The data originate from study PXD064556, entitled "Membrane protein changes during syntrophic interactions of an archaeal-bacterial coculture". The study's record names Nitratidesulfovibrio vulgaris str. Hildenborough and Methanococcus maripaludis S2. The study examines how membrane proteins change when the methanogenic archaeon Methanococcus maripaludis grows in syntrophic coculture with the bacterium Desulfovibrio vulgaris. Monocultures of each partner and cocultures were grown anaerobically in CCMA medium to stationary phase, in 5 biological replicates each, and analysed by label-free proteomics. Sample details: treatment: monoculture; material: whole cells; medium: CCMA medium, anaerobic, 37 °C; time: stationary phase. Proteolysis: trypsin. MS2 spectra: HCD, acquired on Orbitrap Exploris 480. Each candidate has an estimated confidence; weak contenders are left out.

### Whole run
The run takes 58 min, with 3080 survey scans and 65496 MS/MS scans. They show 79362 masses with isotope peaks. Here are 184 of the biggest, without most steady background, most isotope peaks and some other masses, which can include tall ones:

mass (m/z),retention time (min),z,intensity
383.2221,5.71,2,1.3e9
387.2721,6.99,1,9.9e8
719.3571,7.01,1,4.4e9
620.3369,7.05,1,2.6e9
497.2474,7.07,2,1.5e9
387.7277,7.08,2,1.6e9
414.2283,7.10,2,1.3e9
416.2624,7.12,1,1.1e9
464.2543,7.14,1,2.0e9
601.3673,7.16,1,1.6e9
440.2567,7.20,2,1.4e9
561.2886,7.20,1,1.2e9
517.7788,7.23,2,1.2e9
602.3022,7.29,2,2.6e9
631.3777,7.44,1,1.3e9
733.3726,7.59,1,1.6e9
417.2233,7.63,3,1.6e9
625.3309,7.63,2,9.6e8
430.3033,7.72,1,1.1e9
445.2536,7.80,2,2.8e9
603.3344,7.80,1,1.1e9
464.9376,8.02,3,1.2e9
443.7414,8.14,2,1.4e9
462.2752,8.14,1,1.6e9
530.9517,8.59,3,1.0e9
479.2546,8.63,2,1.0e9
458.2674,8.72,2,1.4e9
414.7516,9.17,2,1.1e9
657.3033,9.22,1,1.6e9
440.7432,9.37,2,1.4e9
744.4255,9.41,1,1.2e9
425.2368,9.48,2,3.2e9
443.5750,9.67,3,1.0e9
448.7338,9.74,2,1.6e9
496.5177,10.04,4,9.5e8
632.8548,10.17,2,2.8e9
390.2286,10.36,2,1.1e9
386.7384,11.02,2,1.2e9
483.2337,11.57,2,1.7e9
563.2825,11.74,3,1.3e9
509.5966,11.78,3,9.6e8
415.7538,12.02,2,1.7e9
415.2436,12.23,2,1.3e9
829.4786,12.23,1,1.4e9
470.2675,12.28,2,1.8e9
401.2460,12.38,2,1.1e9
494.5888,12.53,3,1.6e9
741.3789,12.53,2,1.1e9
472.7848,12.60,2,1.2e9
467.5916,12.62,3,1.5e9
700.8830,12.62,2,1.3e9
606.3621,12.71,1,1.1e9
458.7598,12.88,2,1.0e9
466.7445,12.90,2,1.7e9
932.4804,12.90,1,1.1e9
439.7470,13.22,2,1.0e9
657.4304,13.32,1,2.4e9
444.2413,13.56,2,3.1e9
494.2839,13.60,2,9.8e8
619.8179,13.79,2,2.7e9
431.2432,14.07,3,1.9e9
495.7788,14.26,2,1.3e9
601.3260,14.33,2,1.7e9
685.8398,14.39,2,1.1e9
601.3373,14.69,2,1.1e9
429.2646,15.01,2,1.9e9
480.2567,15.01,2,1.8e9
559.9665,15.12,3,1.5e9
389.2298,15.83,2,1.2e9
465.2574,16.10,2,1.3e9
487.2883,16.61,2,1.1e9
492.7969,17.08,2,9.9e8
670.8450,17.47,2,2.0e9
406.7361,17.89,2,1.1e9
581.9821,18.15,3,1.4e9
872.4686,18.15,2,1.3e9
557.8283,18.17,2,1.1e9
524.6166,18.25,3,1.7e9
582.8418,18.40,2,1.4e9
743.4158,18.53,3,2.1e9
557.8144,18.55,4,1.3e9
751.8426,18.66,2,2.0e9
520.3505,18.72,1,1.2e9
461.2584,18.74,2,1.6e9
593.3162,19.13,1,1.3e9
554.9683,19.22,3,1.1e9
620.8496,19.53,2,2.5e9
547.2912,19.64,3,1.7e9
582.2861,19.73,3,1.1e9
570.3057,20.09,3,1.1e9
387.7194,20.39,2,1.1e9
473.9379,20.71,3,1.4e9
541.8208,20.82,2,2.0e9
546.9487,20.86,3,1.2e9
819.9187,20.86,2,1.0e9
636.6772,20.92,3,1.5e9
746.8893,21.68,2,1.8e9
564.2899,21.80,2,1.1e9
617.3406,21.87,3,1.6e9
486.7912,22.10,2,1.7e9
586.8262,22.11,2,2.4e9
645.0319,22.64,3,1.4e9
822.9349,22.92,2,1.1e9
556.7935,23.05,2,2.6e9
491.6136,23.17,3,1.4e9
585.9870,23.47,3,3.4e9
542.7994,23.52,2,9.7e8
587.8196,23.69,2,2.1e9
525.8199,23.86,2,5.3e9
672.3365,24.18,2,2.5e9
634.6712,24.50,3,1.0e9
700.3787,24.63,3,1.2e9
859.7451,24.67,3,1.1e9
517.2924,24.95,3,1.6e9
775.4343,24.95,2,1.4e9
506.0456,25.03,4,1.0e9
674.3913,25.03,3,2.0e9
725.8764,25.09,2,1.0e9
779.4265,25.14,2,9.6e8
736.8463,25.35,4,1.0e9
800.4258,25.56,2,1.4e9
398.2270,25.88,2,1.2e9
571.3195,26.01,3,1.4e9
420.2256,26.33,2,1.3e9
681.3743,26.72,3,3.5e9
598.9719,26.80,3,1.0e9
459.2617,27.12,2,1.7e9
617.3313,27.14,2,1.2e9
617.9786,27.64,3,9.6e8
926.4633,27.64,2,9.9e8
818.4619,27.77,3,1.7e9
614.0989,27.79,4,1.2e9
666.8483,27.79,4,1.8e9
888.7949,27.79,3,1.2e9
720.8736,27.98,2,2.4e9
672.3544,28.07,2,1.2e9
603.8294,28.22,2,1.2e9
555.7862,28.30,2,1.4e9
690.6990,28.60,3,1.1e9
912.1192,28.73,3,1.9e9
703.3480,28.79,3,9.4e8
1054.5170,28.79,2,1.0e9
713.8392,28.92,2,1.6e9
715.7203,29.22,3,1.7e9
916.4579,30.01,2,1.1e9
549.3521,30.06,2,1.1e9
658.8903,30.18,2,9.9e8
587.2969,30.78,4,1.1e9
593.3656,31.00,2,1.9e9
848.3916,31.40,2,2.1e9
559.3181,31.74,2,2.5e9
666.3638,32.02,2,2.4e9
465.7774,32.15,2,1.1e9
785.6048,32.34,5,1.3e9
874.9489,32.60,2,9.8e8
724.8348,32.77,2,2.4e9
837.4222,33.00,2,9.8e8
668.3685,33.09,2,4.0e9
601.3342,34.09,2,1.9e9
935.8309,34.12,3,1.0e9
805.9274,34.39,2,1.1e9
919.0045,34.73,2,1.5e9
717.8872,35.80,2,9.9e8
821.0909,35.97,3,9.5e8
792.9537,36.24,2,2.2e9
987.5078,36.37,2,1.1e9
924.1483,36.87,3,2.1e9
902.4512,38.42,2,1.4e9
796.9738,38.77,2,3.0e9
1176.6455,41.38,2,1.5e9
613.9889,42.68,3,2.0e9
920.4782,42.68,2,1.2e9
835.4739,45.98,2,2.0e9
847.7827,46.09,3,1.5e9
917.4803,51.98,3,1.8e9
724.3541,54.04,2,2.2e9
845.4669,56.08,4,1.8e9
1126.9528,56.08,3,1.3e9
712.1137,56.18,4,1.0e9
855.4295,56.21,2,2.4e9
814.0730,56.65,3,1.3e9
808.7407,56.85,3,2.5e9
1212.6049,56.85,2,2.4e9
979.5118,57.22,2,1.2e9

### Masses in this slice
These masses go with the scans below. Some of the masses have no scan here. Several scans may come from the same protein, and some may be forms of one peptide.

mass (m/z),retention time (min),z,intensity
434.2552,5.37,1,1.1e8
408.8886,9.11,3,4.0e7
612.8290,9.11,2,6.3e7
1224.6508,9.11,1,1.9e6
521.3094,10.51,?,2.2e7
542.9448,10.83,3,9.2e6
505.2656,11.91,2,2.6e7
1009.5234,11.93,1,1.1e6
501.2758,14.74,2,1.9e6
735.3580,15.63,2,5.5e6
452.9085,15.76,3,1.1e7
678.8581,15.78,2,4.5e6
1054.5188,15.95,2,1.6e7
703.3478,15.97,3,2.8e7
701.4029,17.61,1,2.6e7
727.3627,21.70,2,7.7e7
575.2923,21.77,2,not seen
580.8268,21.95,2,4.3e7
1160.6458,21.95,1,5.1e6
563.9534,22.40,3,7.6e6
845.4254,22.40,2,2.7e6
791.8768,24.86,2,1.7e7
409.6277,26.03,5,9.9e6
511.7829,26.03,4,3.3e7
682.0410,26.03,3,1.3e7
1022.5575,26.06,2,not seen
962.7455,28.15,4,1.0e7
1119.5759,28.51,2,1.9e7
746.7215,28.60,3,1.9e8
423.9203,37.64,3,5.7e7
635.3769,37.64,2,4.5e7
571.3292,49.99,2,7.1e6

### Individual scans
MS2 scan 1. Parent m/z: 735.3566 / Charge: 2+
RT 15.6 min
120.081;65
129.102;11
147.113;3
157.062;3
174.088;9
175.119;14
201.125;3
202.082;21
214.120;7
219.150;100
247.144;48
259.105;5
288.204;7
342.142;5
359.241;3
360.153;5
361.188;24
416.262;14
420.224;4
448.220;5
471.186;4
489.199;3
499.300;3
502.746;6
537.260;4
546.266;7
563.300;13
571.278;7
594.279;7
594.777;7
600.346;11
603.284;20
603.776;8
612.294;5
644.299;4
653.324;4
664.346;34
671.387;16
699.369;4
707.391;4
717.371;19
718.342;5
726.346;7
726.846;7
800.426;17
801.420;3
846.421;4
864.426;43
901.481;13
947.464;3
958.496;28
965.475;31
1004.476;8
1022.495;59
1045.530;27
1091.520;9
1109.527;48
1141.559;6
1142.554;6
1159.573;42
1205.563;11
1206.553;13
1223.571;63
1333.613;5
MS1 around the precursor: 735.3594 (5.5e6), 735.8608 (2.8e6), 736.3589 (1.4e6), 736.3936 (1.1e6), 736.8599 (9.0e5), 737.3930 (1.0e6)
Marked peaks:
175.12	y1 +R
288.20	y2 +I
359.24	y3 +A
416.26	y4 +G
563.30	y5 +M[Oxidation]
664.35	y6 +T
864.43	y8 +EA
965.48	y9 +T
1022.50	y10 +G
1109.53	y11 +S
1223.57	y12 +N
612.29	y12(2+)
247.14	b2 +FV
361.19	b3 +N
448.22	b4 +S
499.30	y5-CH4SO
600.35	y6-CH4SO
671.39	y7-CH4SO
717.37	y7-H2O
800.43	y8-CH4SO
846.42	y8-H2O
901.48	y9-CH4SO
947.46	y9-H2O
958.50	y10-CH4SO
1004.48	y10-H2O
502.75	y10-H2O(2+)
1045.53	y11-CH4SO
1091.52	y11-H2O
1159.57	y12-CH4SO
1205.56	y12-H2O
1206.55	y12-NH3
603.28	y12-H2O(2+)
603.78	y12-NH3(2+)
219.15	a2
420.22	a4
726.35	parent-H2O(2+)
726.85	parent-NH3(2+)
174.09	NS-CO internal
202.08	NS internal
214.12	VN internal
259.11	NSG internal
360.15	NSGT internal
120.08	immonium F
ID: FVNSGTEATM[Oxidation]GAIR (confident)

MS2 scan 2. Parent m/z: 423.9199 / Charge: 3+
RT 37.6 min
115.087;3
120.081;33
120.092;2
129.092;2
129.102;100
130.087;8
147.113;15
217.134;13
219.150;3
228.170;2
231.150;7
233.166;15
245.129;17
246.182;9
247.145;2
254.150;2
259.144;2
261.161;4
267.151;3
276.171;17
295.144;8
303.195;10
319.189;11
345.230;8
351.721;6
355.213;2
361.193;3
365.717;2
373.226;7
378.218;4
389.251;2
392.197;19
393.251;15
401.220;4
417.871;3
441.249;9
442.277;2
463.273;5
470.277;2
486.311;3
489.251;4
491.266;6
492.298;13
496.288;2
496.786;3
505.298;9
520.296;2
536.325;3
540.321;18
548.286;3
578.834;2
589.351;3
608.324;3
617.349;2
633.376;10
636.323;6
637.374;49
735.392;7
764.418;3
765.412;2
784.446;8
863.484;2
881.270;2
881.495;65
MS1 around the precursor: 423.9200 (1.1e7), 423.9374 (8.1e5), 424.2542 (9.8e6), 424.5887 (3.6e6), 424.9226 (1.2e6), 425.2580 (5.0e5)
Marked peaks:
147.11	y1 +K
246.18	y2 +V
393.25	y3 +F
540.32	y4 +F
637.37	y5 +P
319.19	y5(2+)
784.45	y6 +F
881.50	y7 +P
441.25	y7(2+)
505.30	y8(2+) +K
578.83	y9(2+) +F
261.16	b2 +LF
389.25	b3 +K
486.31	b4 +P
633.38	b5 +F
365.72	b6(2+) +P
129.10	y1-H2O
130.09	y1-NH3
228.17	y2-H2O
496.79	y8-NH3(2+)
233.17	a2
217.13	PF-CO internal
219.15	FV-CO internal
245.13	PF internal
247.15	FV internal
267.15	FF-CO internal
276.17	FK internal
295.14	FF internal
373.23	FKP internal
392.20	FPF internal
470.28	KPFP internal
489.25	PFPF internal
491.27	PFFV internal
520.30	FKPF internal
636.32	PFPFF internal
735.39	PFPFFV internal
120.08	immonium F
ID: LFKPFPFFVK (confident)

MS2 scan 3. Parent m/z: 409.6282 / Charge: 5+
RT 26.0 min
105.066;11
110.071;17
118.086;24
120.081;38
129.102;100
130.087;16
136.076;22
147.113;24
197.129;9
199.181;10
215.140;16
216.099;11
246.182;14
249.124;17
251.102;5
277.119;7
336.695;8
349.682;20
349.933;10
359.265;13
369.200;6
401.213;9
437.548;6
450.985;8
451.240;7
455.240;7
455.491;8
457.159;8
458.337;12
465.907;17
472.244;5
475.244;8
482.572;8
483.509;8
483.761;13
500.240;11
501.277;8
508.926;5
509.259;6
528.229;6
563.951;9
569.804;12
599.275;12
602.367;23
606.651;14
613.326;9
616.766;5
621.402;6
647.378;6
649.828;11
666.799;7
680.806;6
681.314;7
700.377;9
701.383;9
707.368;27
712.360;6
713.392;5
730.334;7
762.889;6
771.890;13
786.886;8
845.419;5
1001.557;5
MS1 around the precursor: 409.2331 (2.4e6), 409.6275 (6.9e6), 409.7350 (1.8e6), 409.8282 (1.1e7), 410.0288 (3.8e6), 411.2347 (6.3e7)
Marked peaks:
147.11	y1 +K
246.18	y2 +V
359.27	y3 +L
458.34	y4 +V
621.40	y5 +Y
501.28	y9(2+)
569.80	y10(2+) +H
707.37	y13(2+) +GAF
771.89	y14(2+) +E
845.42	y15(2+) +F
563.95	y15(3+)
606.65	y16(3+) +K
712.36	b13(2+)
475.24	b13(3+)
129.10	y1-H2O
130.09	y1-NH3
762.89	y14-H2O(2+)
199.18	a2
110.07	immonium H
120.08	immonium F
136.08	immonium Y
ID: IIKFEGAFHGAHDYVLVK (confident)

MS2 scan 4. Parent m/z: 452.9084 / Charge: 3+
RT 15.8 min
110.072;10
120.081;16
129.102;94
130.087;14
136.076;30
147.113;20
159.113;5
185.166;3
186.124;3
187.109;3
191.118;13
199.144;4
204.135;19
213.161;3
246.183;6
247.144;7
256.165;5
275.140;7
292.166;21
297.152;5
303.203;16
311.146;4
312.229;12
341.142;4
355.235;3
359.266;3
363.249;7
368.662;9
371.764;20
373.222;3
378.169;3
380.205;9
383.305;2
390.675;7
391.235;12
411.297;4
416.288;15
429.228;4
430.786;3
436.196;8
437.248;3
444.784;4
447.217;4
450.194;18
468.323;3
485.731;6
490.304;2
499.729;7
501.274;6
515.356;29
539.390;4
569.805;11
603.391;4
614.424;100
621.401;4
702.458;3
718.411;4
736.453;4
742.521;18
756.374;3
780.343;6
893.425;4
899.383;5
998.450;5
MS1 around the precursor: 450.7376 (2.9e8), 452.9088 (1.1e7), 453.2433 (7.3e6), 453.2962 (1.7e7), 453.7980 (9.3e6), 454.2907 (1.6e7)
Compared with scan 3, this peptide measures about 687.40 Da lighter. The peaks in common include scan 3's y1, y2, y3, y5, y9(2+) and y10(2+). Shifted by that mass, divided by the ion's charge: that scan's b13(2+) to 368.66 (b7(2+) here).
Marked peaks:
147.11	y1 +K
246.18	y2 +V
359.27	y3 +L
621.40	y5 +YV
437.25	y7(2+) +HD
501.27	y9(2+) +GA
569.81	y10(2+) +H
380.21	y10(3+)
429.23	y11(3+) +F
311.15	b6(2+)
368.66	b7(2+) +D
899.38	b8 +Y
450.19	b8(2+)
998.45	b9 +V
499.73	b9(2+)
129.10	y1-H2O
130.09	y1-NH3
718.41	y6-H2O
191.12	a2
312.23	VLV internal
378.17	DYV internal
110.07	immonium H
120.08	immonium F
136.08	immonium Y
ID: AFHGAHDYVLVK (confident)

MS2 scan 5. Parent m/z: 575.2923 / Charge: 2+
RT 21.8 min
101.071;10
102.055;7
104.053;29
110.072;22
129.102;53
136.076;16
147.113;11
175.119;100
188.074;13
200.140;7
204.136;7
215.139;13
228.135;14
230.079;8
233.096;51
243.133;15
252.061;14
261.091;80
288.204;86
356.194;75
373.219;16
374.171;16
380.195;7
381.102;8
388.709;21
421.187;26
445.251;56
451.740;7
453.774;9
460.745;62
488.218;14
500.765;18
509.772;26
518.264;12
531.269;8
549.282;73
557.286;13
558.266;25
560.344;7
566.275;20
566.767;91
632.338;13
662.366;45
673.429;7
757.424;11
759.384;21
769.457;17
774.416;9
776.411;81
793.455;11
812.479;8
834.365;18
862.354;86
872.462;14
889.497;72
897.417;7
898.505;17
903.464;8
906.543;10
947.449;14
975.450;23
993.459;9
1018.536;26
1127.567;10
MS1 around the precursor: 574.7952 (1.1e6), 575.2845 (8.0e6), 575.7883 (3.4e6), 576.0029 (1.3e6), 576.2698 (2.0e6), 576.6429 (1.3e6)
Marked peaks:
175.12	y1 +R
421.19	y3 +MD
549.28	y4 +K
662.37	y5 +I
776.41	y6 +N
388.71	y6(2+)
889.50	y7 +L
445.25	y7(2+)
1018.54	y8 +E
509.77	y8(2+)
261.09	b2 +ME
374.17	b3 +L
488.22	b4 +N
531.27	y4-H2O
759.38	y6-NH3
380.20	y6-NH3(2+)
872.46	y7-NH3
500.77	y8-H2O(2+)
356.19	b6-H2O(2+)
233.10	a2
200.14	LN-CO internal
215.14	EL-CO internal
228.14	LN internal
243.13	EL internal
102.06	immonium E
104.05	immonium M
ID: MELNIKMDR (confident)

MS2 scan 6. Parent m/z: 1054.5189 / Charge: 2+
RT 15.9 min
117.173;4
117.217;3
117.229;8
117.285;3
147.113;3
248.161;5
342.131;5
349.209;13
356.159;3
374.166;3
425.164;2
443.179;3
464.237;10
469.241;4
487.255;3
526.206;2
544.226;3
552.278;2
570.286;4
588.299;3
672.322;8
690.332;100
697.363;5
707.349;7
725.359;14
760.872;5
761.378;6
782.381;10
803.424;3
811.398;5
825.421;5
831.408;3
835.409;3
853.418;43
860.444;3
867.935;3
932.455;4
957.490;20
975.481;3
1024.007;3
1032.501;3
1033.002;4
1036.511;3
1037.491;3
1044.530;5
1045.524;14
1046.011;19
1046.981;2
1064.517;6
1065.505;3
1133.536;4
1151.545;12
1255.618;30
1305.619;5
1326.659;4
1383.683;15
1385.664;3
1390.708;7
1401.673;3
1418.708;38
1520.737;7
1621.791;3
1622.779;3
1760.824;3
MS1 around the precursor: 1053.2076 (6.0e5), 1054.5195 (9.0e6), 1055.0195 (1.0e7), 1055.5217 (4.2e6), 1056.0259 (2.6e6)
Marked peaks:
147.11	y1 +K
248.16	y2 +T
349.21	y3 +T
464.24	y4 +D
690.33	y6 +PE
803.42	y7 +I
860.44	y8 +G
957.49	y9 +P
1044.53	y10 +S
1255.62	y12 +PN
1326.66	y13 +A
1383.68	y14 +G
1520.74	y15 +H
760.87	y15(2+)
1621.79	y16 +T
811.40	y16(2+)
867.94	y17(2+) +L
975.48	y20(2+) +SGA
374.17	b5
487.26	b6 +L
588.30	b7 +T
725.36	b8 +H
782.38	b9 +G
853.42	b10 +A
1064.52	b12 +PN
1151.55	b13 +S
1305.62	b15 +PG
1418.71	b16 +I
672.32	y6-H2O
356.16	b5-H2O
469.24	b6-H2O
570.29	b7-H2O
707.35	b8-H2O
835.41	b10-H2O
932.46	b11-H2O
1133.54	b13-H2O
1401.67	b16-NH3
697.36	a8
825.42	a10
1390.71	a16
1045.52	parent-H2O(2+)
1046.01	parent-NH3(2+)
342.13	PED internal
443.18	PEDT internal
544.23	PEDTT internal
761.38	y15(2+)+i
ID: TGSGALTHGAPNSPGIPEDTTK (confident)

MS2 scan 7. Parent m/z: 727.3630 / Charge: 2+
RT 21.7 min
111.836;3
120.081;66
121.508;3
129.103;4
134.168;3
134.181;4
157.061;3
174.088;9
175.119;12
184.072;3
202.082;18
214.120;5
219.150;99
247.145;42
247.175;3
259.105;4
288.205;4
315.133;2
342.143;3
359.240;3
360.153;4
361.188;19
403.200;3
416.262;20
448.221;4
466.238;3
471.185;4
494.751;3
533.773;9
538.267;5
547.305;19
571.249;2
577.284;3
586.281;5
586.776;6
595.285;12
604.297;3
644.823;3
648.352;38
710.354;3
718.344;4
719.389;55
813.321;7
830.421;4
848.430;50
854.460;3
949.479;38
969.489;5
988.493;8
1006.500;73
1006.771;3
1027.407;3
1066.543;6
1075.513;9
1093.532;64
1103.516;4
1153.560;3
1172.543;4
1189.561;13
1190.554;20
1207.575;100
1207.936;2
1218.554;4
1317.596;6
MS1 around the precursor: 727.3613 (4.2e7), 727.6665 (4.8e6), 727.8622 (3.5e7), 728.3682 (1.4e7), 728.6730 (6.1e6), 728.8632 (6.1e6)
Relative to scan 1, this peptide measures about 15.99 Da lighter. Shared peaks include scan 1's b2, b3, b4, y1, y2, y3 and y4. Moved by the same mass: scan 1's y5 to 547.31, y6 to 648.35, y8 to 848.43, y9 to 949.48, y10 to 1006.50.
Marked peaks:
175.12	y1 +R
288.21	y2 +I
359.24	y3 +A
416.26	y4 +G
547.31	y5 +M
648.35	y6 +T
719.39	y7 +A
848.43	y8 +E
949.48	y9 +T
1006.50	y10 +G
1093.53	y11 +S
1207.58	y12 +N
604.30	y12(2+)
247.15	b2 +FV
361.19	b3 +N
448.22	b4 +S
830.42	y8-H2O
466.24	y9-H2O(2+)
988.49	y10-H2O
494.75	y10-H2O(2+)
1075.51	y11-H2O
538.27	y11-H2O(2+)
1189.56	y12-H2O
1190.55	y12-NH3
595.29	y12-H2O(2+)
644.82	y13-H2O(2+)
219.15	a2
214.12	VN internal
259.11	NSG internal
360.15	NSGT internal
120.08	immonium F
ID: FVNSGTEATMGAIR (confident)
Probable second peptide in the scan: NSHMDLDVDSPDTDSYKLK, 3+, precursor 727.33. Ions: b2 202.08, b7 813.32, y7 854.46, y8 969.49, y9 1066.54

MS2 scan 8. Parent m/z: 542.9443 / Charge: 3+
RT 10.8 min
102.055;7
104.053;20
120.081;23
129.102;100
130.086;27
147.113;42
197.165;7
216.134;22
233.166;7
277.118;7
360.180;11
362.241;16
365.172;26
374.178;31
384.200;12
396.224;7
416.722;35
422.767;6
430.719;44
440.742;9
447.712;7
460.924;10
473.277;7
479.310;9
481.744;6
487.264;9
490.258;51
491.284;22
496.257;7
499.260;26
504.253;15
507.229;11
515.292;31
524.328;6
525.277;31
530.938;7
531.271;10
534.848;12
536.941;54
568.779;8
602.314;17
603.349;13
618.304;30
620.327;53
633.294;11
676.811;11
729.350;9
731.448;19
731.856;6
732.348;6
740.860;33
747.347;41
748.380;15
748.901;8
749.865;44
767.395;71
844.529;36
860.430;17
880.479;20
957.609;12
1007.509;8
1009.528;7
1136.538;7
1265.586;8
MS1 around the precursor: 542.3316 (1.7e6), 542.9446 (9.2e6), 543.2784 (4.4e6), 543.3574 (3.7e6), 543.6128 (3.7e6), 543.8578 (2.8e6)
Marked peaks:
147.11	y1 +K
362.24	y3 +SK
491.28	y4 +E
620.33	y5 +E
767.40	y6 +F
384.20	y6(2+)
880.48	y7 +L
440.74	y7(2+)
1009.53	y8 +E
460.92	y11(3+) +RSK
618.30	b5
747.35	b6 +E
374.18	b6(2+)
860.43	b7 +L
430.72	b7(2+)
1007.51	b8 +F
504.25	b8(2+)
1136.54	b9 +E
568.78	b9(2+)
1265.59	b10 +E
633.29	b10(2+)
676.81	b11(2+) +S
740.86	b12(2+) +K
129.10	y1-H2O
130.09	y1-NH3
473.28	y4-H2O
602.31	y5-H2O
496.26	y8-H2O(2+)
365.17	b6-H2O(2+)
731.86	b12-H2O(2+)
732.35	b12-NH3(2+)
536.94	parent-H2O(3+)
216.13	SK internal
277.12	FE internal
487.26	DRSK internal
102.06	immonium E
104.05	immonium M
120.08	immonium F
ID: MDRSKELFEESKK (confident)

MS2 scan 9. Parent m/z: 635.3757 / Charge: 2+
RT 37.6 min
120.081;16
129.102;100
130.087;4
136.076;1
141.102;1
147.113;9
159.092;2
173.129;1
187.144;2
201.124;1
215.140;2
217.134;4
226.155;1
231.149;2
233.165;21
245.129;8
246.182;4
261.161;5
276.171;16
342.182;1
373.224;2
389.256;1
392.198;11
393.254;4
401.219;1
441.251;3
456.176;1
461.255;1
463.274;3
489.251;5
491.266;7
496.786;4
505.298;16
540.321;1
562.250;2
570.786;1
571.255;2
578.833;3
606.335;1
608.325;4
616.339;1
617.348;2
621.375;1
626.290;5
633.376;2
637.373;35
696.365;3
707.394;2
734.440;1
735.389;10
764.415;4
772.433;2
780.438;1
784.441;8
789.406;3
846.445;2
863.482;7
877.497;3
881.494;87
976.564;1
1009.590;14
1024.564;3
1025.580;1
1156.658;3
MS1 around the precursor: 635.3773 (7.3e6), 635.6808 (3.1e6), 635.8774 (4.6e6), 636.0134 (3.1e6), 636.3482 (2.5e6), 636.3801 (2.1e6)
The same neutral mass as scan 2, at another charge and at about the same time. Recurring here: that scan's y3, y4, y5, y6, y7, y7(2+), y8(2+) and y9(2+).
Marked peaks:
147.11	y1 +K
246.18	y2 +V
393.25	y3 +F
540.32	y4 +F
637.37	y5 +P
784.44	y6 +F
881.49	y7 +P
441.25	y7(2+)
1009.59	y8 +K
505.30	y8(2+)
1156.66	y9 +F
578.83	y9(2+)
261.16	b2 +LF
389.26	b3 +K
633.38	b5 +PF
877.50	b7 +PF
1024.56	b8 +F
129.10	y1-H2O
130.09	y1-NH3
496.79	y8-NH3(2+)
233.17	a2
217.13	PF-CO internal
226.16	KP internal
245.13	PF internal
276.17	FK internal
342.18	PFP internal
373.22	FKP internal
392.20	FPF internal
489.25	PFPF internal
491.27	PFFV internal
735.39	PFPFFV internal
120.08	immonium F
ID: LFKPFPFFVK (confident)

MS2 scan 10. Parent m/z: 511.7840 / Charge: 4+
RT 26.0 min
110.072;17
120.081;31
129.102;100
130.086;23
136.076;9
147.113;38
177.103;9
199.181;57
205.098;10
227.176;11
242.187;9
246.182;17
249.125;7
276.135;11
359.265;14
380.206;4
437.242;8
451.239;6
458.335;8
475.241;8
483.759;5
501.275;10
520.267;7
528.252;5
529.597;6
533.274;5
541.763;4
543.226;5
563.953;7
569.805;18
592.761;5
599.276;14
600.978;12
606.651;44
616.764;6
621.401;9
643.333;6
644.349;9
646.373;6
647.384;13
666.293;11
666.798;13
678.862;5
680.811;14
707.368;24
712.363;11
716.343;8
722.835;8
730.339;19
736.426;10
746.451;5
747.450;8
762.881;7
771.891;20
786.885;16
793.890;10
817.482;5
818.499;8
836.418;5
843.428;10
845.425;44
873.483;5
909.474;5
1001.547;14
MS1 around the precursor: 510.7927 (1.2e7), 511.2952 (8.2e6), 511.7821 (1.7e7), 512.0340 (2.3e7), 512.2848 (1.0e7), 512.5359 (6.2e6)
The same neutral mass as scan 3, in a different charge state and at about the same time. Shared peaks include that scan's y5, y9(2+), y10(2+), y13(2+), y14(2+), y15(2+), y15(3+) and y16(3+).
Marked peaks:
147.11	y1 +K
246.18	y2 +V
359.27	y3 +L
458.34	y4 +V
621.40	y5 +Y
736.43	y6 +D
873.48	y7 +H
437.24	y7(2+)
1001.55	y9 +GA
501.28	y9(2+)
569.81	y10(2+) +H
380.21	y10(3+)
643.33	y11(2+) +F
678.86	y12(2+) +A
707.37	y13(2+) +G
771.89	y14(2+) +E
845.43	y15(2+) +F
563.95	y15(3+)
909.47	y16(2+) +K
606.65	y16(3+)
644.35	y17(3+) +I
227.18	b2 +II
712.36	b13(2+)
475.24	b13(3+)
793.89	b14(2+) +Y
529.60	b14(3+)
843.43	b15(2+) +V
129.10	y1-H2O
130.09	y1-NH3
762.88	y14-H2O(2+)
836.42	y15-H2O(2+)
199.18	a2
242.19	IK internal
276.14	GAF internal
110.07	immonium H
120.08	immonium F
136.08	immonium Y
ID: IIKFEGAFHGAHDYVLVK (confident)

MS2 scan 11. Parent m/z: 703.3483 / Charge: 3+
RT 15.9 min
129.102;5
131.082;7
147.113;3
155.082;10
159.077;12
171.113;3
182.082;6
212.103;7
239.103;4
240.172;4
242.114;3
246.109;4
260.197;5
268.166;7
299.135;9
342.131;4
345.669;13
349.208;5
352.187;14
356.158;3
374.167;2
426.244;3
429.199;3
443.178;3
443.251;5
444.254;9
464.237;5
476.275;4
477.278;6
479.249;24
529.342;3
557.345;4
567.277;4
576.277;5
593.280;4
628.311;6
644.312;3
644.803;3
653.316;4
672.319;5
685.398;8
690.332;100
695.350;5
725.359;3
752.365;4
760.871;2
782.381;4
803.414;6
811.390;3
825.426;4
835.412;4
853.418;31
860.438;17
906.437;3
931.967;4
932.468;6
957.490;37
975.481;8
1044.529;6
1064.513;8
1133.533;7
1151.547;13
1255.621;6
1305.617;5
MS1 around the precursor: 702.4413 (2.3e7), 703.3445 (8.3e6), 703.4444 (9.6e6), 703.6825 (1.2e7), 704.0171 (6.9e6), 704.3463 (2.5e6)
Same neutral mass as scan 6, at another charge and at about the same time. The peaks in common include that scan's y7, y8, y9, y10, y12, y15(2+), y16(2+) and y20(2+).
Marked peaks:
147.11	y1 +K
349.21	y3 +TT
464.24	y4 +D
593.28	y5 +E
690.33	y6 +P
345.67	y6(2+)
803.41	y7 +I
860.44	y8 +G
957.49	y9 +P
479.25	y9(2+)
1044.53	y10 +S
1255.62	y12 +PN
628.31	y12(2+)
760.87	y15(2+) +HGA
811.39	y16(2+) +T
931.97	y19(2+) +GAL
975.48	y20(2+) +S
159.08	b2 +TG
246.11	b3 +S
374.17	b5 +GA
725.36	b8 +LTH
782.38	b9 +G
853.42	b10 +A
1064.51	b12 +PN
1151.55	b13 +S
576.28	b13(2+)
1305.62	b15 +PG
653.32	b15(2+)
129.10	y1-H2O
672.32	y6-H2O
752.37	y15-NH3(2+)
356.16	b5-H2O
835.41	b10-H2O
932.47	b11-H2O
1133.53	b13-H2O
567.28	b13-H2O(2+)
644.31	b15-H2O(2+)
644.80	b15-NH3(2+)
131.08	a2
825.43	a10
155.08	PG internal
171.11	GI internal
212.10	PN internal
242.11	SPG internal
268.17	PGI internal
299.14	PNS internal
342.13	PED internal
443.18	PEDT internal
ID: TGSGALTHGAPNSPGIPEDTTK (confident)

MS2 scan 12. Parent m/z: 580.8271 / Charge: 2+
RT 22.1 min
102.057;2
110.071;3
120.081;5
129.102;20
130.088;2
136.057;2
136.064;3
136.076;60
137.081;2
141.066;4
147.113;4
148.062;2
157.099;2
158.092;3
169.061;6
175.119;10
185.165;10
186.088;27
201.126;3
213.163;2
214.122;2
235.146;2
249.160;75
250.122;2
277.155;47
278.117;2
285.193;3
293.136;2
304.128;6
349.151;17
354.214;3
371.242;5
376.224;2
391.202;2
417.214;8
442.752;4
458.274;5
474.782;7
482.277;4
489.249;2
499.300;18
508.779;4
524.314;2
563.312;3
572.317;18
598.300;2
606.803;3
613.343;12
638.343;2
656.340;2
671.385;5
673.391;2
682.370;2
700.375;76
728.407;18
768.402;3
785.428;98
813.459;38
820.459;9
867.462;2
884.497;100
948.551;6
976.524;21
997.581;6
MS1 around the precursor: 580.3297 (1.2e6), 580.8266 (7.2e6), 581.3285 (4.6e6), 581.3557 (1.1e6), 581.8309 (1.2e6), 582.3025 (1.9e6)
Marked peaks:
175.12	y1 +R
371.24	y3 +PV
458.27	y4 +S
572.32	y5 +N
671.39	y6 +V
728.41	y7 +G
785.43	y8 +G
884.50	y9 +V
442.75	y9(2+)
997.58	y10 +L
277.16	b2 +YL
376.22	b3 +V
158.09	y1-NH3
354.21	y3-NH3
768.40	y8-NH3
249.16	a2
129.10	VG-CO internal
157.10	VG internal
136.08	immonium Y
137.08	immonium Y+i
ID: YLVGGVNSPVR (confident)

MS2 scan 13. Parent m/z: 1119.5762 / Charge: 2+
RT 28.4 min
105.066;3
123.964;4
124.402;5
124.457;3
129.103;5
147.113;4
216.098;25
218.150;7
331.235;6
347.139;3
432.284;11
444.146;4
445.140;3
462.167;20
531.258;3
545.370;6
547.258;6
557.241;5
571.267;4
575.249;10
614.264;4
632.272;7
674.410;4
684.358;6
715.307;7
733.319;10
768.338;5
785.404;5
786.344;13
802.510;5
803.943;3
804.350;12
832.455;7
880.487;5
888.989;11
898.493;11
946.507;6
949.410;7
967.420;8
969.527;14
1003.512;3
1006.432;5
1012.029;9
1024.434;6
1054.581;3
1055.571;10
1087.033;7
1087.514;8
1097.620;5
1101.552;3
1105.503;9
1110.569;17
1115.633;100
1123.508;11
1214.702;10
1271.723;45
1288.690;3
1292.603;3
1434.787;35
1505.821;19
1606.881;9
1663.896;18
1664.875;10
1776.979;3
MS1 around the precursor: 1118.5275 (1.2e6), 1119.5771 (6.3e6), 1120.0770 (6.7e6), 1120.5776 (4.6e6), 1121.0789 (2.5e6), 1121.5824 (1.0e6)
Marked peaks:
147.11	y1 +K
218.15	y2 +A
331.24	y3 +L
432.28	y4 +T
545.37	y5 +I
674.41	y6 +E
802.51	y7 +K
1115.63	y10 +PSE
1214.70	y11 +V
1271.72	y12 +G
1434.79	y13 +Y
1505.82	y14 +A
1606.88	y15 +T
803.94	y15(2+)
1663.90	y16 +G
832.46	y16(2+)
1776.98	y17 +L
888.99	y17(2+)
946.51	y18(2+) +D
1012.03	y19(2+) +M
216.10	b2 +SQ
347.14	b3 +M
462.17	b4 +D
575.25	b5 +L
632.27	b6 +G
733.32	b7 +T
804.35	b8 +A
967.42	b9 +Y
1024.43	b10 +G
1123.51	b11 +V
129.10	y1-H2O
1097.62	y10-H2O
880.49	y17-NH3(2+)
1003.51	y19-NH3(2+)
445.14	b4-NH3
557.24	b5-H2O
614.26	b6-H2O
715.31	b7-H2O
786.34	b8-H2O
949.41	b9-H2O
1006.43	b10-H2O
1105.50	b11-H2O
547.26	a5
1110.57	parent-H2O(2+)
684.36	PSEKEI internal
ID: SQMDLGTAYGVPSEKEITLAK (confident)

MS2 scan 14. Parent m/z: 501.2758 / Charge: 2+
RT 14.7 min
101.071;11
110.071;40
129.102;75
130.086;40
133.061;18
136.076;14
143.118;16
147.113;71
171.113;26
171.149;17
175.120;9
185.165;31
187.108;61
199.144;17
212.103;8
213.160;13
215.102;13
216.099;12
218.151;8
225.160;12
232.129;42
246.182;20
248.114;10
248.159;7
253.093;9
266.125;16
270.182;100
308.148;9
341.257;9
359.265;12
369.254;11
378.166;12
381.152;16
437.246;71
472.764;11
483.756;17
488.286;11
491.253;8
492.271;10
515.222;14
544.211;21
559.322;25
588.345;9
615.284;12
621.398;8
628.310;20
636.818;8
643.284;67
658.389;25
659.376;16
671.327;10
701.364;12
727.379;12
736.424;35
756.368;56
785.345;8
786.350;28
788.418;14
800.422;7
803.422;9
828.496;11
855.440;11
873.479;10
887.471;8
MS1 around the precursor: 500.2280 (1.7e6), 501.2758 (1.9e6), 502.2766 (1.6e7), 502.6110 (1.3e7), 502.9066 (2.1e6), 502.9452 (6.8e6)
Against scan 4, this peptide measures about 355.17 Da lighter. Recurring here: scan 4's y1, y2, y3, y5 and y7(2+). Shifted by that mass: that scan's b8 to 544.21 (b5 here), b9 to 643.28 (b6 here).
Marked peaks:
147.11	y1 +K
246.18	y2 +V
359.27	y3 +L
621.40	y5 +YV
736.42	y6 +D
873.48	y7 +H
437.25	y7(2+)
472.76	y8(2+) +A
266.13	b3 +GAH
381.15	b4 +D
544.21	b5 +Y
643.28	b6 +V
756.37	b7 +L
855.44	b8 +V
129.10	y1-H2O
130.09	y1-NH3
341.26	y3-H2O
248.11	b3-H2O
101.07	a2
615.28	a6
492.27	parent-H2O(2+)
185.17	VL-CO internal
213.16	VL internal
253.09	HD internal
378.17	DYV internal
491.25	DYVL internal
515.22	HDYV internal
110.07	immonium H
136.08	immonium Y
ID: GAHDYVLVK (confident)

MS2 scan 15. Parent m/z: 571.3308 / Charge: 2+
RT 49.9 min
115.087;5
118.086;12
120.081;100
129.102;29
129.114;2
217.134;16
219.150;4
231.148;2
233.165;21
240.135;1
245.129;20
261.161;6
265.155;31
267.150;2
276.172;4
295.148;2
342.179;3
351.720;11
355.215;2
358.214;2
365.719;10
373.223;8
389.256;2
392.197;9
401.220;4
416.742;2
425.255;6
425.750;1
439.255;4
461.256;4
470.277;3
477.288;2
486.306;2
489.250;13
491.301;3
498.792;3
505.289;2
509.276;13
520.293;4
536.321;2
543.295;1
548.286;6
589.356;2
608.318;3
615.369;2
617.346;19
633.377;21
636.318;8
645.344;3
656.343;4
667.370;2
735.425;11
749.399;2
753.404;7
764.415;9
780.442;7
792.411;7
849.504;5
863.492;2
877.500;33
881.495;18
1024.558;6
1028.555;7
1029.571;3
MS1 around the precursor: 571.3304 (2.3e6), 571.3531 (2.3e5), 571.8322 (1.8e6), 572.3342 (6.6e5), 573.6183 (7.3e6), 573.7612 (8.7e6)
Compared with scan 9, this peptide measures about 128.09 Da lighter. Shared peaks include scan 9's b2, b3, b5, b7 and b8. Moved by the same mass: scan 9's y5 to 509.28 (y4 here), y6 to 656.34 (y5 here), y7 to 753.40 (y6 here), y8 to 881.50 (y7 here), y9 to 1028.56 (y8 here).
Marked peaks:
118.09	y1 +V
265.16	y2 +F
509.28	y4 +PF
656.34	y5 +F
753.40	y6 +P
881.50	y7 +K
1028.56	y8 +F
261.16	b2 +LF
389.26	b3 +K
486.31	b4 +P
633.38	b5 +F
365.72	b6(2+) +P
877.50	b7 +F
439.26	b7(2+)
1024.56	b8 +F
615.37	b5-H2O
233.17	a2
849.50	a7
217.13	PF-CO internal
245.13	PF internal
276.17	FK internal
342.18	PFP internal
373.22	FKP internal
392.20	FPF internal
470.28	KPFP internal
489.25	PFPF internal
520.29	FKPF internal
636.32	PFPFF internal
120.08	immonium F
ID: LFKPFPFFV (confident)

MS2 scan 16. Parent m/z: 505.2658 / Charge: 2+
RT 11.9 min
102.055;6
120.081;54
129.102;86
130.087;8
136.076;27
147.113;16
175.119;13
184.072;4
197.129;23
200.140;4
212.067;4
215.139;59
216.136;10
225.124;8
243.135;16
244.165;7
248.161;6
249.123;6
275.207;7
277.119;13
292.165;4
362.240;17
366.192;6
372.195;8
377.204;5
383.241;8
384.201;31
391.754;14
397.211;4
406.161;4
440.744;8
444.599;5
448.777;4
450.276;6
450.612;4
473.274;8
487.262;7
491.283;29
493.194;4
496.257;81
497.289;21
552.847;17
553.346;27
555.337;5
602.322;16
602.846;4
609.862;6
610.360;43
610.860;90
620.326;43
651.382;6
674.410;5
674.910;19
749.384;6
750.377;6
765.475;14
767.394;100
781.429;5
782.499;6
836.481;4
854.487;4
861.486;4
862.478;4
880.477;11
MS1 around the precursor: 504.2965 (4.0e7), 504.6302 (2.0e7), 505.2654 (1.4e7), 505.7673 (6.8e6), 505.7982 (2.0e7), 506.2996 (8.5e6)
Against scan 8, the neutral mass is about 617.29 Da lighter. Shared peaks include scan 8's y1, y3, y4, y5, y6, y6(2+), y7 and y7(2+). Moved by the same mass: scan 8's b7 to 243.14 (b2 here).
Marked peaks:
147.11	y1 +K
275.21	y2 +K
362.24	y3 +S
491.28	y4 +E
620.33	y5 +E
767.39	y6 +F
384.20	y6(2+)
880.48	y7 +L
440.74	y7(2+)
243.14	b2 +EL
129.10	y1-H2O
130.09	y1-NH3
473.27	y4-H2O
749.38	y6-H2O
225.12	b2-H2O
372.20	b3-H2O
102.06	a1
215.14	a2
496.26	parent-H2O(2+)
216.14	SK internal
249.12	FE-CO internal
277.12	FE internal
406.16	FEE internal
493.19	FEES internal
120.08	immonium F
ID: ELFEESKK (confident)

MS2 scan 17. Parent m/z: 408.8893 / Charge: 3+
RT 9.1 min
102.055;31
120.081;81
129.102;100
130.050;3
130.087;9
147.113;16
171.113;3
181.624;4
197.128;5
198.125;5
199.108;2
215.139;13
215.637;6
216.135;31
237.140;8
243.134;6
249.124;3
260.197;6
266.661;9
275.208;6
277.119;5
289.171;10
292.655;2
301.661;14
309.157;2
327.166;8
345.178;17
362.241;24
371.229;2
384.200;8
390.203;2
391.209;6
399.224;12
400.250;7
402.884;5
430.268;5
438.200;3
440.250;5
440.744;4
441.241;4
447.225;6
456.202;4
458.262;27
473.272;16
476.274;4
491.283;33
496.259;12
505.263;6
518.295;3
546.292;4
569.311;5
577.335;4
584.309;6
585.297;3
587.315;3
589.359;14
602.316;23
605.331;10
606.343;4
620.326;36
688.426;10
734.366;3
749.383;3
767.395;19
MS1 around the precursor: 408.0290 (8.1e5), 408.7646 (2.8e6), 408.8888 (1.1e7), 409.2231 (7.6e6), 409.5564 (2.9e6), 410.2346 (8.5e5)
Relative to scan 16, the neutral mass is about 215.13 Da heavier. The peaks in common include scan 16's y1, y2, y3, y4, y5, y6, y6(2+) and y7(2+). Shifted by that mass: scan 16's b2 to 458.26 (b4 here).
Marked peaks:
147.11	y1 +K
275.21	y2 +K
362.24	y3 +S
181.62	y3(2+)
491.28	y4 +E
620.33	y5 +E
767.40	y6 +F
384.20	y6(2+)
440.74	y7(2+) +L
505.26	y8(2+) +E
569.31	y9(2+) +K
216.14	b2 +SK
345.18	b3 +E
458.26	b4 +L
605.33	b5 +F
129.10	y1-H2O
130.09	y1-NH3
473.27	y4-H2O
237.14	y4-H2O(2+)
602.32	y5-H2O
301.66	y5-H2O(2+)
749.38	y6-H2O
496.26	y8-H2O(2+)
198.13	b2-H2O
199.11	b2-NH3
327.17	b3-H2O
440.25	b4-H2O
587.32	b5-H2O
430.27	a4
577.34	a5
402.88	parent-H2O(3+)
215.14	EL-CO internal
243.13	EL internal
249.12	FE-CO internal
277.12	FE internal
371.23	KEL internal
390.20	ELF internal
518.30	KELF internal
102.06	immonium E
120.08	immonium F
441.24	y7(2+)+i
ID: SKELFEESKK (confident)

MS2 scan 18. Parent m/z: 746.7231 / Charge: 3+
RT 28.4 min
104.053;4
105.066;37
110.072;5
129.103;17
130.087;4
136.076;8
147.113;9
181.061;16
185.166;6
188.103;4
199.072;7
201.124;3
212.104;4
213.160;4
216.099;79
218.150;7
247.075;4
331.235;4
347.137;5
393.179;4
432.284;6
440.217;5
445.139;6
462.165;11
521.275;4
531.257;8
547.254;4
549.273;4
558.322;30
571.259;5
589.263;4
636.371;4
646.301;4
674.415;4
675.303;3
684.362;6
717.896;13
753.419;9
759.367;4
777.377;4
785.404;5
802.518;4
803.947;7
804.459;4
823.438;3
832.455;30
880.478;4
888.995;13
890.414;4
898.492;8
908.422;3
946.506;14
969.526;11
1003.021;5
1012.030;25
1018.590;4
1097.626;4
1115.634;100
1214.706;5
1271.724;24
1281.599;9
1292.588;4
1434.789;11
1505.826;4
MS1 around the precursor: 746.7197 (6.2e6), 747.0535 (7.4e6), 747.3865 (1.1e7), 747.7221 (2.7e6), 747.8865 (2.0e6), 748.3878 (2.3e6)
Same neutral mass as scan 13, at another charge and at about the same time. Shared peaks include that scan's y12, y13, y14, y15(2+), y16(2+), y17(2+), y18(2+) and y19(2+).
Marked peaks:
147.11	y1 +K
218.15	y2 +A
331.24	y3 +L
432.28	y4 +T
674.42	y6 +EI
1018.59	y9 +SEK
1115.63	y10 +P
558.32	y10(2+)
1214.71	y11 +V
1271.72	y12 +G
636.37	y12(2+)
1434.79	y13 +Y
717.90	y13(2+)
1505.83	y14 +A
753.42	y14(2+)
803.95	y15(2+) +T
832.46	y16(2+) +G
889.00	y17(2+) +L
946.51	y18(2+) +D
1012.03	y19(2+) +M
216.10	b2 +SQ
347.14	b3 +M
462.17	b4 +D
129.10	y1-H2O
130.09	y1-NH3
201.12	y2-NH3
1097.63	y10-H2O
823.44	y16-H2O(2+)
880.48	y17-NH3(2+)
1003.02	y19-H2O(2+)
199.07	b2-NH3
445.14	b4-NH3
188.10	a2
247.08	MD internal
393.18	GTAY internal
684.36	PSEKEI internal
104.05	immonium M
136.08	immonium Y
ID: SQMDLGTAYGVPSEKEITLAK (confident)

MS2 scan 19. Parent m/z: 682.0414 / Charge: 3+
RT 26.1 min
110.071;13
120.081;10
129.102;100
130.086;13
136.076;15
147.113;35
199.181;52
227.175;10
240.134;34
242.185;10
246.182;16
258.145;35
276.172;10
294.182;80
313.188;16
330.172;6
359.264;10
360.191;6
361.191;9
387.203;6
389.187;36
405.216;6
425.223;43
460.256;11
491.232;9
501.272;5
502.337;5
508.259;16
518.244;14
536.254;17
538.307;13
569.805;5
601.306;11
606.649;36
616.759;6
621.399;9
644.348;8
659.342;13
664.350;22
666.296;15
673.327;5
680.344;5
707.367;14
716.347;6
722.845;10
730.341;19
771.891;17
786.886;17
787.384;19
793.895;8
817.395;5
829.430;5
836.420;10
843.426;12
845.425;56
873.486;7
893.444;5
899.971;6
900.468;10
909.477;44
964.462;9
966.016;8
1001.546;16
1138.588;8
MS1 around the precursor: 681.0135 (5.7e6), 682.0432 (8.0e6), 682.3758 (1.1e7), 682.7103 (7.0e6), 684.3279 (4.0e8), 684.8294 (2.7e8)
Same neutral mass as scan 3, at another charge and at about the same time. Shared peaks include that scan's y3, y5, y9(2+), y10(2+), y13(2+), y14(2+), y15(2+) and y16(3+).
Marked peaks:
147.11	y1 +K
246.18	y2 +V
359.26	y3 +L
621.40	y5 +YV
873.49	y7 +HD
1001.55	y9 +GA
501.27	y9(2+)
569.81	y10(2+) +H
707.37	y13(2+) +GAF
771.89	y14(2+) +E
845.43	y15(2+) +F
909.48	y16(2+) +K
606.65	y16(3+)
966.02	y17(2+) +I
644.35	y17(3+)
227.18	b2 +II
502.34	b4 +KF
793.90	b14(2+)
843.43	b15(2+) +V
899.97	b16(2+) +L
129.10	y1-H2O
130.09	y1-NH3
836.42	y15-H2O(2+)
900.47	y16-H2O(2+)
199.18	a2
387.20	KFE-H2O internal
405.22	KFE internal
110.07	immonium H
120.08	immonium F
136.08	immonium Y
ID: IIKFEGAFHGAHDYVLVK (confident)

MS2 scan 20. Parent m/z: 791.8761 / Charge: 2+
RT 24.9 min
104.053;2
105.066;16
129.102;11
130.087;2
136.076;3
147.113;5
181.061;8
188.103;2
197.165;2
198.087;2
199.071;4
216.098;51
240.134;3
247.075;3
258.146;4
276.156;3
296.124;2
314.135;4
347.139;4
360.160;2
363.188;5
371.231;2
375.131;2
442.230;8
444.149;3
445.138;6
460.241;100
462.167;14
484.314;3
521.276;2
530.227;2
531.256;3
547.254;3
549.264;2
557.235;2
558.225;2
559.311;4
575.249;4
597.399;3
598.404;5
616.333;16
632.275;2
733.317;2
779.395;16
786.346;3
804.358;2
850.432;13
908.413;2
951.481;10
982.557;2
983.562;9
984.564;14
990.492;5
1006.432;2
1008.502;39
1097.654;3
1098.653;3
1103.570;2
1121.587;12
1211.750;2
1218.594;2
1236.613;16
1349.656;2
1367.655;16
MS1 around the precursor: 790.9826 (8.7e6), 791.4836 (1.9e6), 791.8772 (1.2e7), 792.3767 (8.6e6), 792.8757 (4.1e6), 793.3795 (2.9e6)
Against scan 13, this peptide measures about 655.40 Da lighter. Shared peaks include scan 13's b2, b3, b4, b5, b6, b7, b8 and y1. Moved by the same mass: that scan's y10 to 460.24 (y4 here), y11 to 559.31 (y5 here), y12 to 616.33 (y6 here), y13 to 779.40 (y7 here), y14 to 850.43 (y8 here).
Marked peaks:
147.11	y1 +K
276.16	y2 +E
363.19	y3 +S
460.24	y4 +P
559.31	y5 +V
616.33	y6 +G
779.40	y7 +Y
850.43	y8 +A
951.48	y9 +T
1008.50	y10 +G
1121.59	y11 +L
1236.61	y12 +D
1367.66	y13 +M
216.10	b2 +SQ
347.14	b3 +M
462.17	b4 +D
575.25	b5 +L
632.28	b6 +G
733.32	b7 +T
804.36	b8 +A
129.10	y1-H2O
130.09	y1-NH3
258.15	y2-H2O
442.23	y4-H2O
990.49	y10-H2O
1103.57	y11-H2O
1218.59	y12-H2O
1349.66	y13-H2O
198.09	b2-H2O
199.07	b2-NH3
445.14	b4-NH3
557.24	b5-H2O
558.23	b5-NH3
786.35	b8-H2O
1006.43	b10-H2O
188.10	a2
547.25	a5
247.08	MD internal
296.12	PSE-H2O internal
314.14	PSE internal
360.16	MDL internal
375.13	QMD internal
104.05	immonium M
136.08	immonium Y
ID: SQMDLGTAYGVPSEK (confident)

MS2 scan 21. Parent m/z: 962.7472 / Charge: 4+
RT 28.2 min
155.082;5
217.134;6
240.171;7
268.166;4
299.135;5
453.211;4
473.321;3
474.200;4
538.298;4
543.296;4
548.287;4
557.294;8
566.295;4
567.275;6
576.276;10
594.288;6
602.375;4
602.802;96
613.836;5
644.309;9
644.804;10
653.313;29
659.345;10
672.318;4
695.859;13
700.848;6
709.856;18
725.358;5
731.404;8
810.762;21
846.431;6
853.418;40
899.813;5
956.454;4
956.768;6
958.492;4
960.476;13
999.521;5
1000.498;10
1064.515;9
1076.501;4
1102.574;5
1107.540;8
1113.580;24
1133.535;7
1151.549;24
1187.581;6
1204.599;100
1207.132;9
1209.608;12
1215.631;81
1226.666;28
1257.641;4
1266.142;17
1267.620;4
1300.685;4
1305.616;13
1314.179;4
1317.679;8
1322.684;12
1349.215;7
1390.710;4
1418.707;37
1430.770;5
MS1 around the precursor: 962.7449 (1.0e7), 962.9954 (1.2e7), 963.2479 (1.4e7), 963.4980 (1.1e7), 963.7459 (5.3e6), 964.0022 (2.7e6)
Compared with scan 6, the neutral mass is about 1739.94 Da heavier. Recurring here: that scan's b8, b10, b12, b13, b15 and b16.
Marked peaks:
473.32	y4
731.40	y6 +EE
846.43	y7 +D
960.48	y8 +N
1107.54	y9 +F
1204.60	y10 +P
602.80	y10(2+)
1317.68	y11 +I
659.35	y11(2+)
1430.77	y12 +L
1102.57	y19(2+)
1215.63	y21(2+) +PE
810.76	y21(3+)
1300.69	y23(2+) +GI
1349.22	y24(2+) +P
899.81	y24(3+)
725.36	b8
853.42	b10 +GA
1064.52	b12 +PN
1151.55	b13 +S
576.28	b13(2+)
1305.62	b15 +PG
653.31	b15(2+)
1418.71	b16 +I
709.86	b16(2+)
1209.61	b25(2+)
1266.14	b26(2+) +L
1322.68	b27(2+) +I
1187.58	y10-NH3
594.29	y10-NH3(2+)
1133.54	b13-H2O
567.28	b13-H2O(2+)
644.31	b15-H2O(2+)
644.80	b15-NH3(2+)
700.85	b16-H2O(2+)
1257.64	b26-NH3(2+)
1314.18	b27-NH3(2+)
1390.71	a16
958.49	parent-NH3(4+)
155.08	PG internal
268.17	PGI internal
299.14	PNS internal
453.21	PNSPG internal
474.20	PFND internal
566.30	PNSPGI internal
672.32	PEDTTK internal
ID: TGSGALTHGAPNSPGIPEDTTKNTLLIPFNDEEAVRK (probable)

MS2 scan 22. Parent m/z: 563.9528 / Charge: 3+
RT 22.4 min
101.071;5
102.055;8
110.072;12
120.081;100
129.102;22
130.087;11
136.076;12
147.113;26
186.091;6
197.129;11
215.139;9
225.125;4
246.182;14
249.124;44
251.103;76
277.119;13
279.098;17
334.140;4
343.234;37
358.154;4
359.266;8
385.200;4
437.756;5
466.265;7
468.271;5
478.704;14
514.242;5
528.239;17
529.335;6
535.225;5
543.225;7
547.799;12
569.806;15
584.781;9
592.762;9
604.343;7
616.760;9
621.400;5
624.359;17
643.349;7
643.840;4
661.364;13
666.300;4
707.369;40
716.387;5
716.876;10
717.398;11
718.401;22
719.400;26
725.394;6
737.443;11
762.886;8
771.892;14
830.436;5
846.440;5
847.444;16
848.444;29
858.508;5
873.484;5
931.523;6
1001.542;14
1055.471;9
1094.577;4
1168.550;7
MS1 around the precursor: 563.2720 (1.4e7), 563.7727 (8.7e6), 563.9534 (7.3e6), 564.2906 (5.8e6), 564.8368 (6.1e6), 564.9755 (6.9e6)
Relative to scan 4, the neutral mass is about 333.13 Da heavier. Shared peaks include that scan's y1, y2, y3, y5 and y10(2+). Moved by the same mass, divided by the ion's charge: scan 4's b7(2+) to 535.23 (b10(2+) here), b8(2+) to 616.76 (b11(2+) here), b9(2+) to 666.30 (b12(2+) here).
Marked peaks:
147.11	y1 +K
246.18	y2 +V
359.27	y3 +L
621.40	y5 +YV
873.48	y7 +HD
1001.54	y9 +GA
569.81	y10(2+) +H
707.37	y13(2+) +GAF
771.89	y14(2+) +E
277.12	b2 +FE
334.14	b3 +G
535.23	b10(2+)
616.76	b11(2+) +Y
666.30	b12(2+) +V
129.10	y1-H2O
130.09	y1-NH3
719.40	y6-NH3
762.89	y14-H2O(2+)
249.12	a2
102.06	immonium E
110.07	immonium H
120.08	immonium F
136.08	immonium Y
ID: FEGAFHGAHDYVLVK (confident)
Probable second peptide in the scan: DYEGMSVPVK, 2+, precursor 562.77. Ions: b2 279.10, y3 343.23, y5 529.34, y7 717.40, y8 846.44

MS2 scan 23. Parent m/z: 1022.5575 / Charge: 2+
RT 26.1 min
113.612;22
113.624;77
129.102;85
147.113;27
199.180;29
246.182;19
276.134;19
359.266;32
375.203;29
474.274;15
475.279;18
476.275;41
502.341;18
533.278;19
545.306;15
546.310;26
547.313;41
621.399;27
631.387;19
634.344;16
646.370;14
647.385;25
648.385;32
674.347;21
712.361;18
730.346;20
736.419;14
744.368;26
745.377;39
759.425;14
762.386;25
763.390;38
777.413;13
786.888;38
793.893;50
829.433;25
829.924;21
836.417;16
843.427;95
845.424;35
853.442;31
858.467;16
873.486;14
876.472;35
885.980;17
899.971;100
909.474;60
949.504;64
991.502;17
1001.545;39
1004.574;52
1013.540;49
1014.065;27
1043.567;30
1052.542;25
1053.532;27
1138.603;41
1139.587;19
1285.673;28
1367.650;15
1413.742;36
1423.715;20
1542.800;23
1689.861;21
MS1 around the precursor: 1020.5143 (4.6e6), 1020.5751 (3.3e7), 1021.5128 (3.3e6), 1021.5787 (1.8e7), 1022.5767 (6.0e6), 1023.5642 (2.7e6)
Same neutral mass as scan 19, in a different charge state and at about the same time. The peaks in common include that scan's y1, y2, y3, y5, y7, y9, y15(2+) and y16(2+).
Marked peaks:
147.11	y1 +K
246.18	y2 +V
359.27	y3 +L
621.40	y5 +YV
736.42	y6 +D
873.49	y7 +H
1001.55	y9 +GA
1138.60	y10 +H
1285.67	y11 +F
1413.74	y13 +GA
845.42	y15(2+) +FE
909.47	y16(2+) +K
502.34	b4
631.39	b5 +E
1043.57	b9
1423.72	b13
712.36	b13(2+)
793.89	b14(2+) +Y
843.43	b15(2+) +V
899.97	b16(2+) +L
949.50	b17(2+) +V
129.10	y1-H2O
836.42	y15-H2O(2+)
199.18	a2
276.13	GAF internal
ID: IIKFEGAFHGAHDYVLVK (confident)

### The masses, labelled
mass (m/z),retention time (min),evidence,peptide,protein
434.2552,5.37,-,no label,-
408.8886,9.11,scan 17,SKELFEESKK,hemL
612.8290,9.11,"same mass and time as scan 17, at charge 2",SKELFEESKK,hemL
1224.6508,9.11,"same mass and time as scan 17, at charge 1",SKELFEESKK,hemL
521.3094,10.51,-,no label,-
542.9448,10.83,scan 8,MDRSKELFEESKK,hemL
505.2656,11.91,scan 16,ELFEESKK,hemL
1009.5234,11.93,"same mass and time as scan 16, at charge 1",ELFEESKK,hemL
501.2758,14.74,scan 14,GAHDYVLVK,hemL
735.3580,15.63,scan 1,FVNSGTEATM[Oxidation]GAIR,hemL
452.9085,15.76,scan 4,AFHGAHDYVLVK,hemL
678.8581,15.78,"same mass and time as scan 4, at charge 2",AFHGAHDYVLVK,hemL
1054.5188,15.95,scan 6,TGSGALTHGAPNSPGIPEDTTK,hemL
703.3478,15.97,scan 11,TGSGALTHGAPNSPGIPEDTTK,hemL
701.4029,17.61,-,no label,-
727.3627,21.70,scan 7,FVNSGTEATMGAIR,hemL
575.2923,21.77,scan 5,MELNIKMDR,hemL
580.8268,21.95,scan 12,YLVGGVNSPVR,hemL
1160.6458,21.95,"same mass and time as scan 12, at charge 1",YLVGGVNSPVR,hemL
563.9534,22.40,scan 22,FEGAFHGAHDYVLVK,hemL
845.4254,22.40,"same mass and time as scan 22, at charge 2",FEGAFHGAHDYVLVK,hemL
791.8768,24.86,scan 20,SQMDLGTAYGVPSEK,hemL
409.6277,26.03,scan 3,IIKFEGAFHGAHDYVLVK,hemL
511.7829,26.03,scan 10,IIKFEGAFHGAHDYVLVK,hemL
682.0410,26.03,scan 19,IIKFEGAFHGAHDYVLVK,hemL
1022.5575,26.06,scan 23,IIKFEGAFHGAHDYVLVK,hemL
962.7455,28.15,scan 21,TGSGALTHGAPNSPGIPEDTTKNTLLIPFNDEEAVRK,hemL
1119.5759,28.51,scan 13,SQMDLGTAYGVPSEKEITLAK,hemL
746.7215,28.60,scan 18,SQMDLGTAYGVPSEKEITLAK,hemL
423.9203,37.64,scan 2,LFKPFPFFVK,hemL
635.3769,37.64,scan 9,LFKPFPFFVK,hemL
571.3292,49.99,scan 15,LFKPFPFFV,hemL

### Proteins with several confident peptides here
- Scans 1, 2, 3, 4, 5, 6, 7, 8, 9, 10, 11, 12, 13, 14, 15, 16, 17, 18, 19, 20, 21, 22 and 23: 16 peptides of Glutamate-1-semialdehyde 2,1-aminomutase (hemL, Q6M0P5). These scans cover residues 1-40, 80-100, 114-127 and 138-192 of its 427 residues.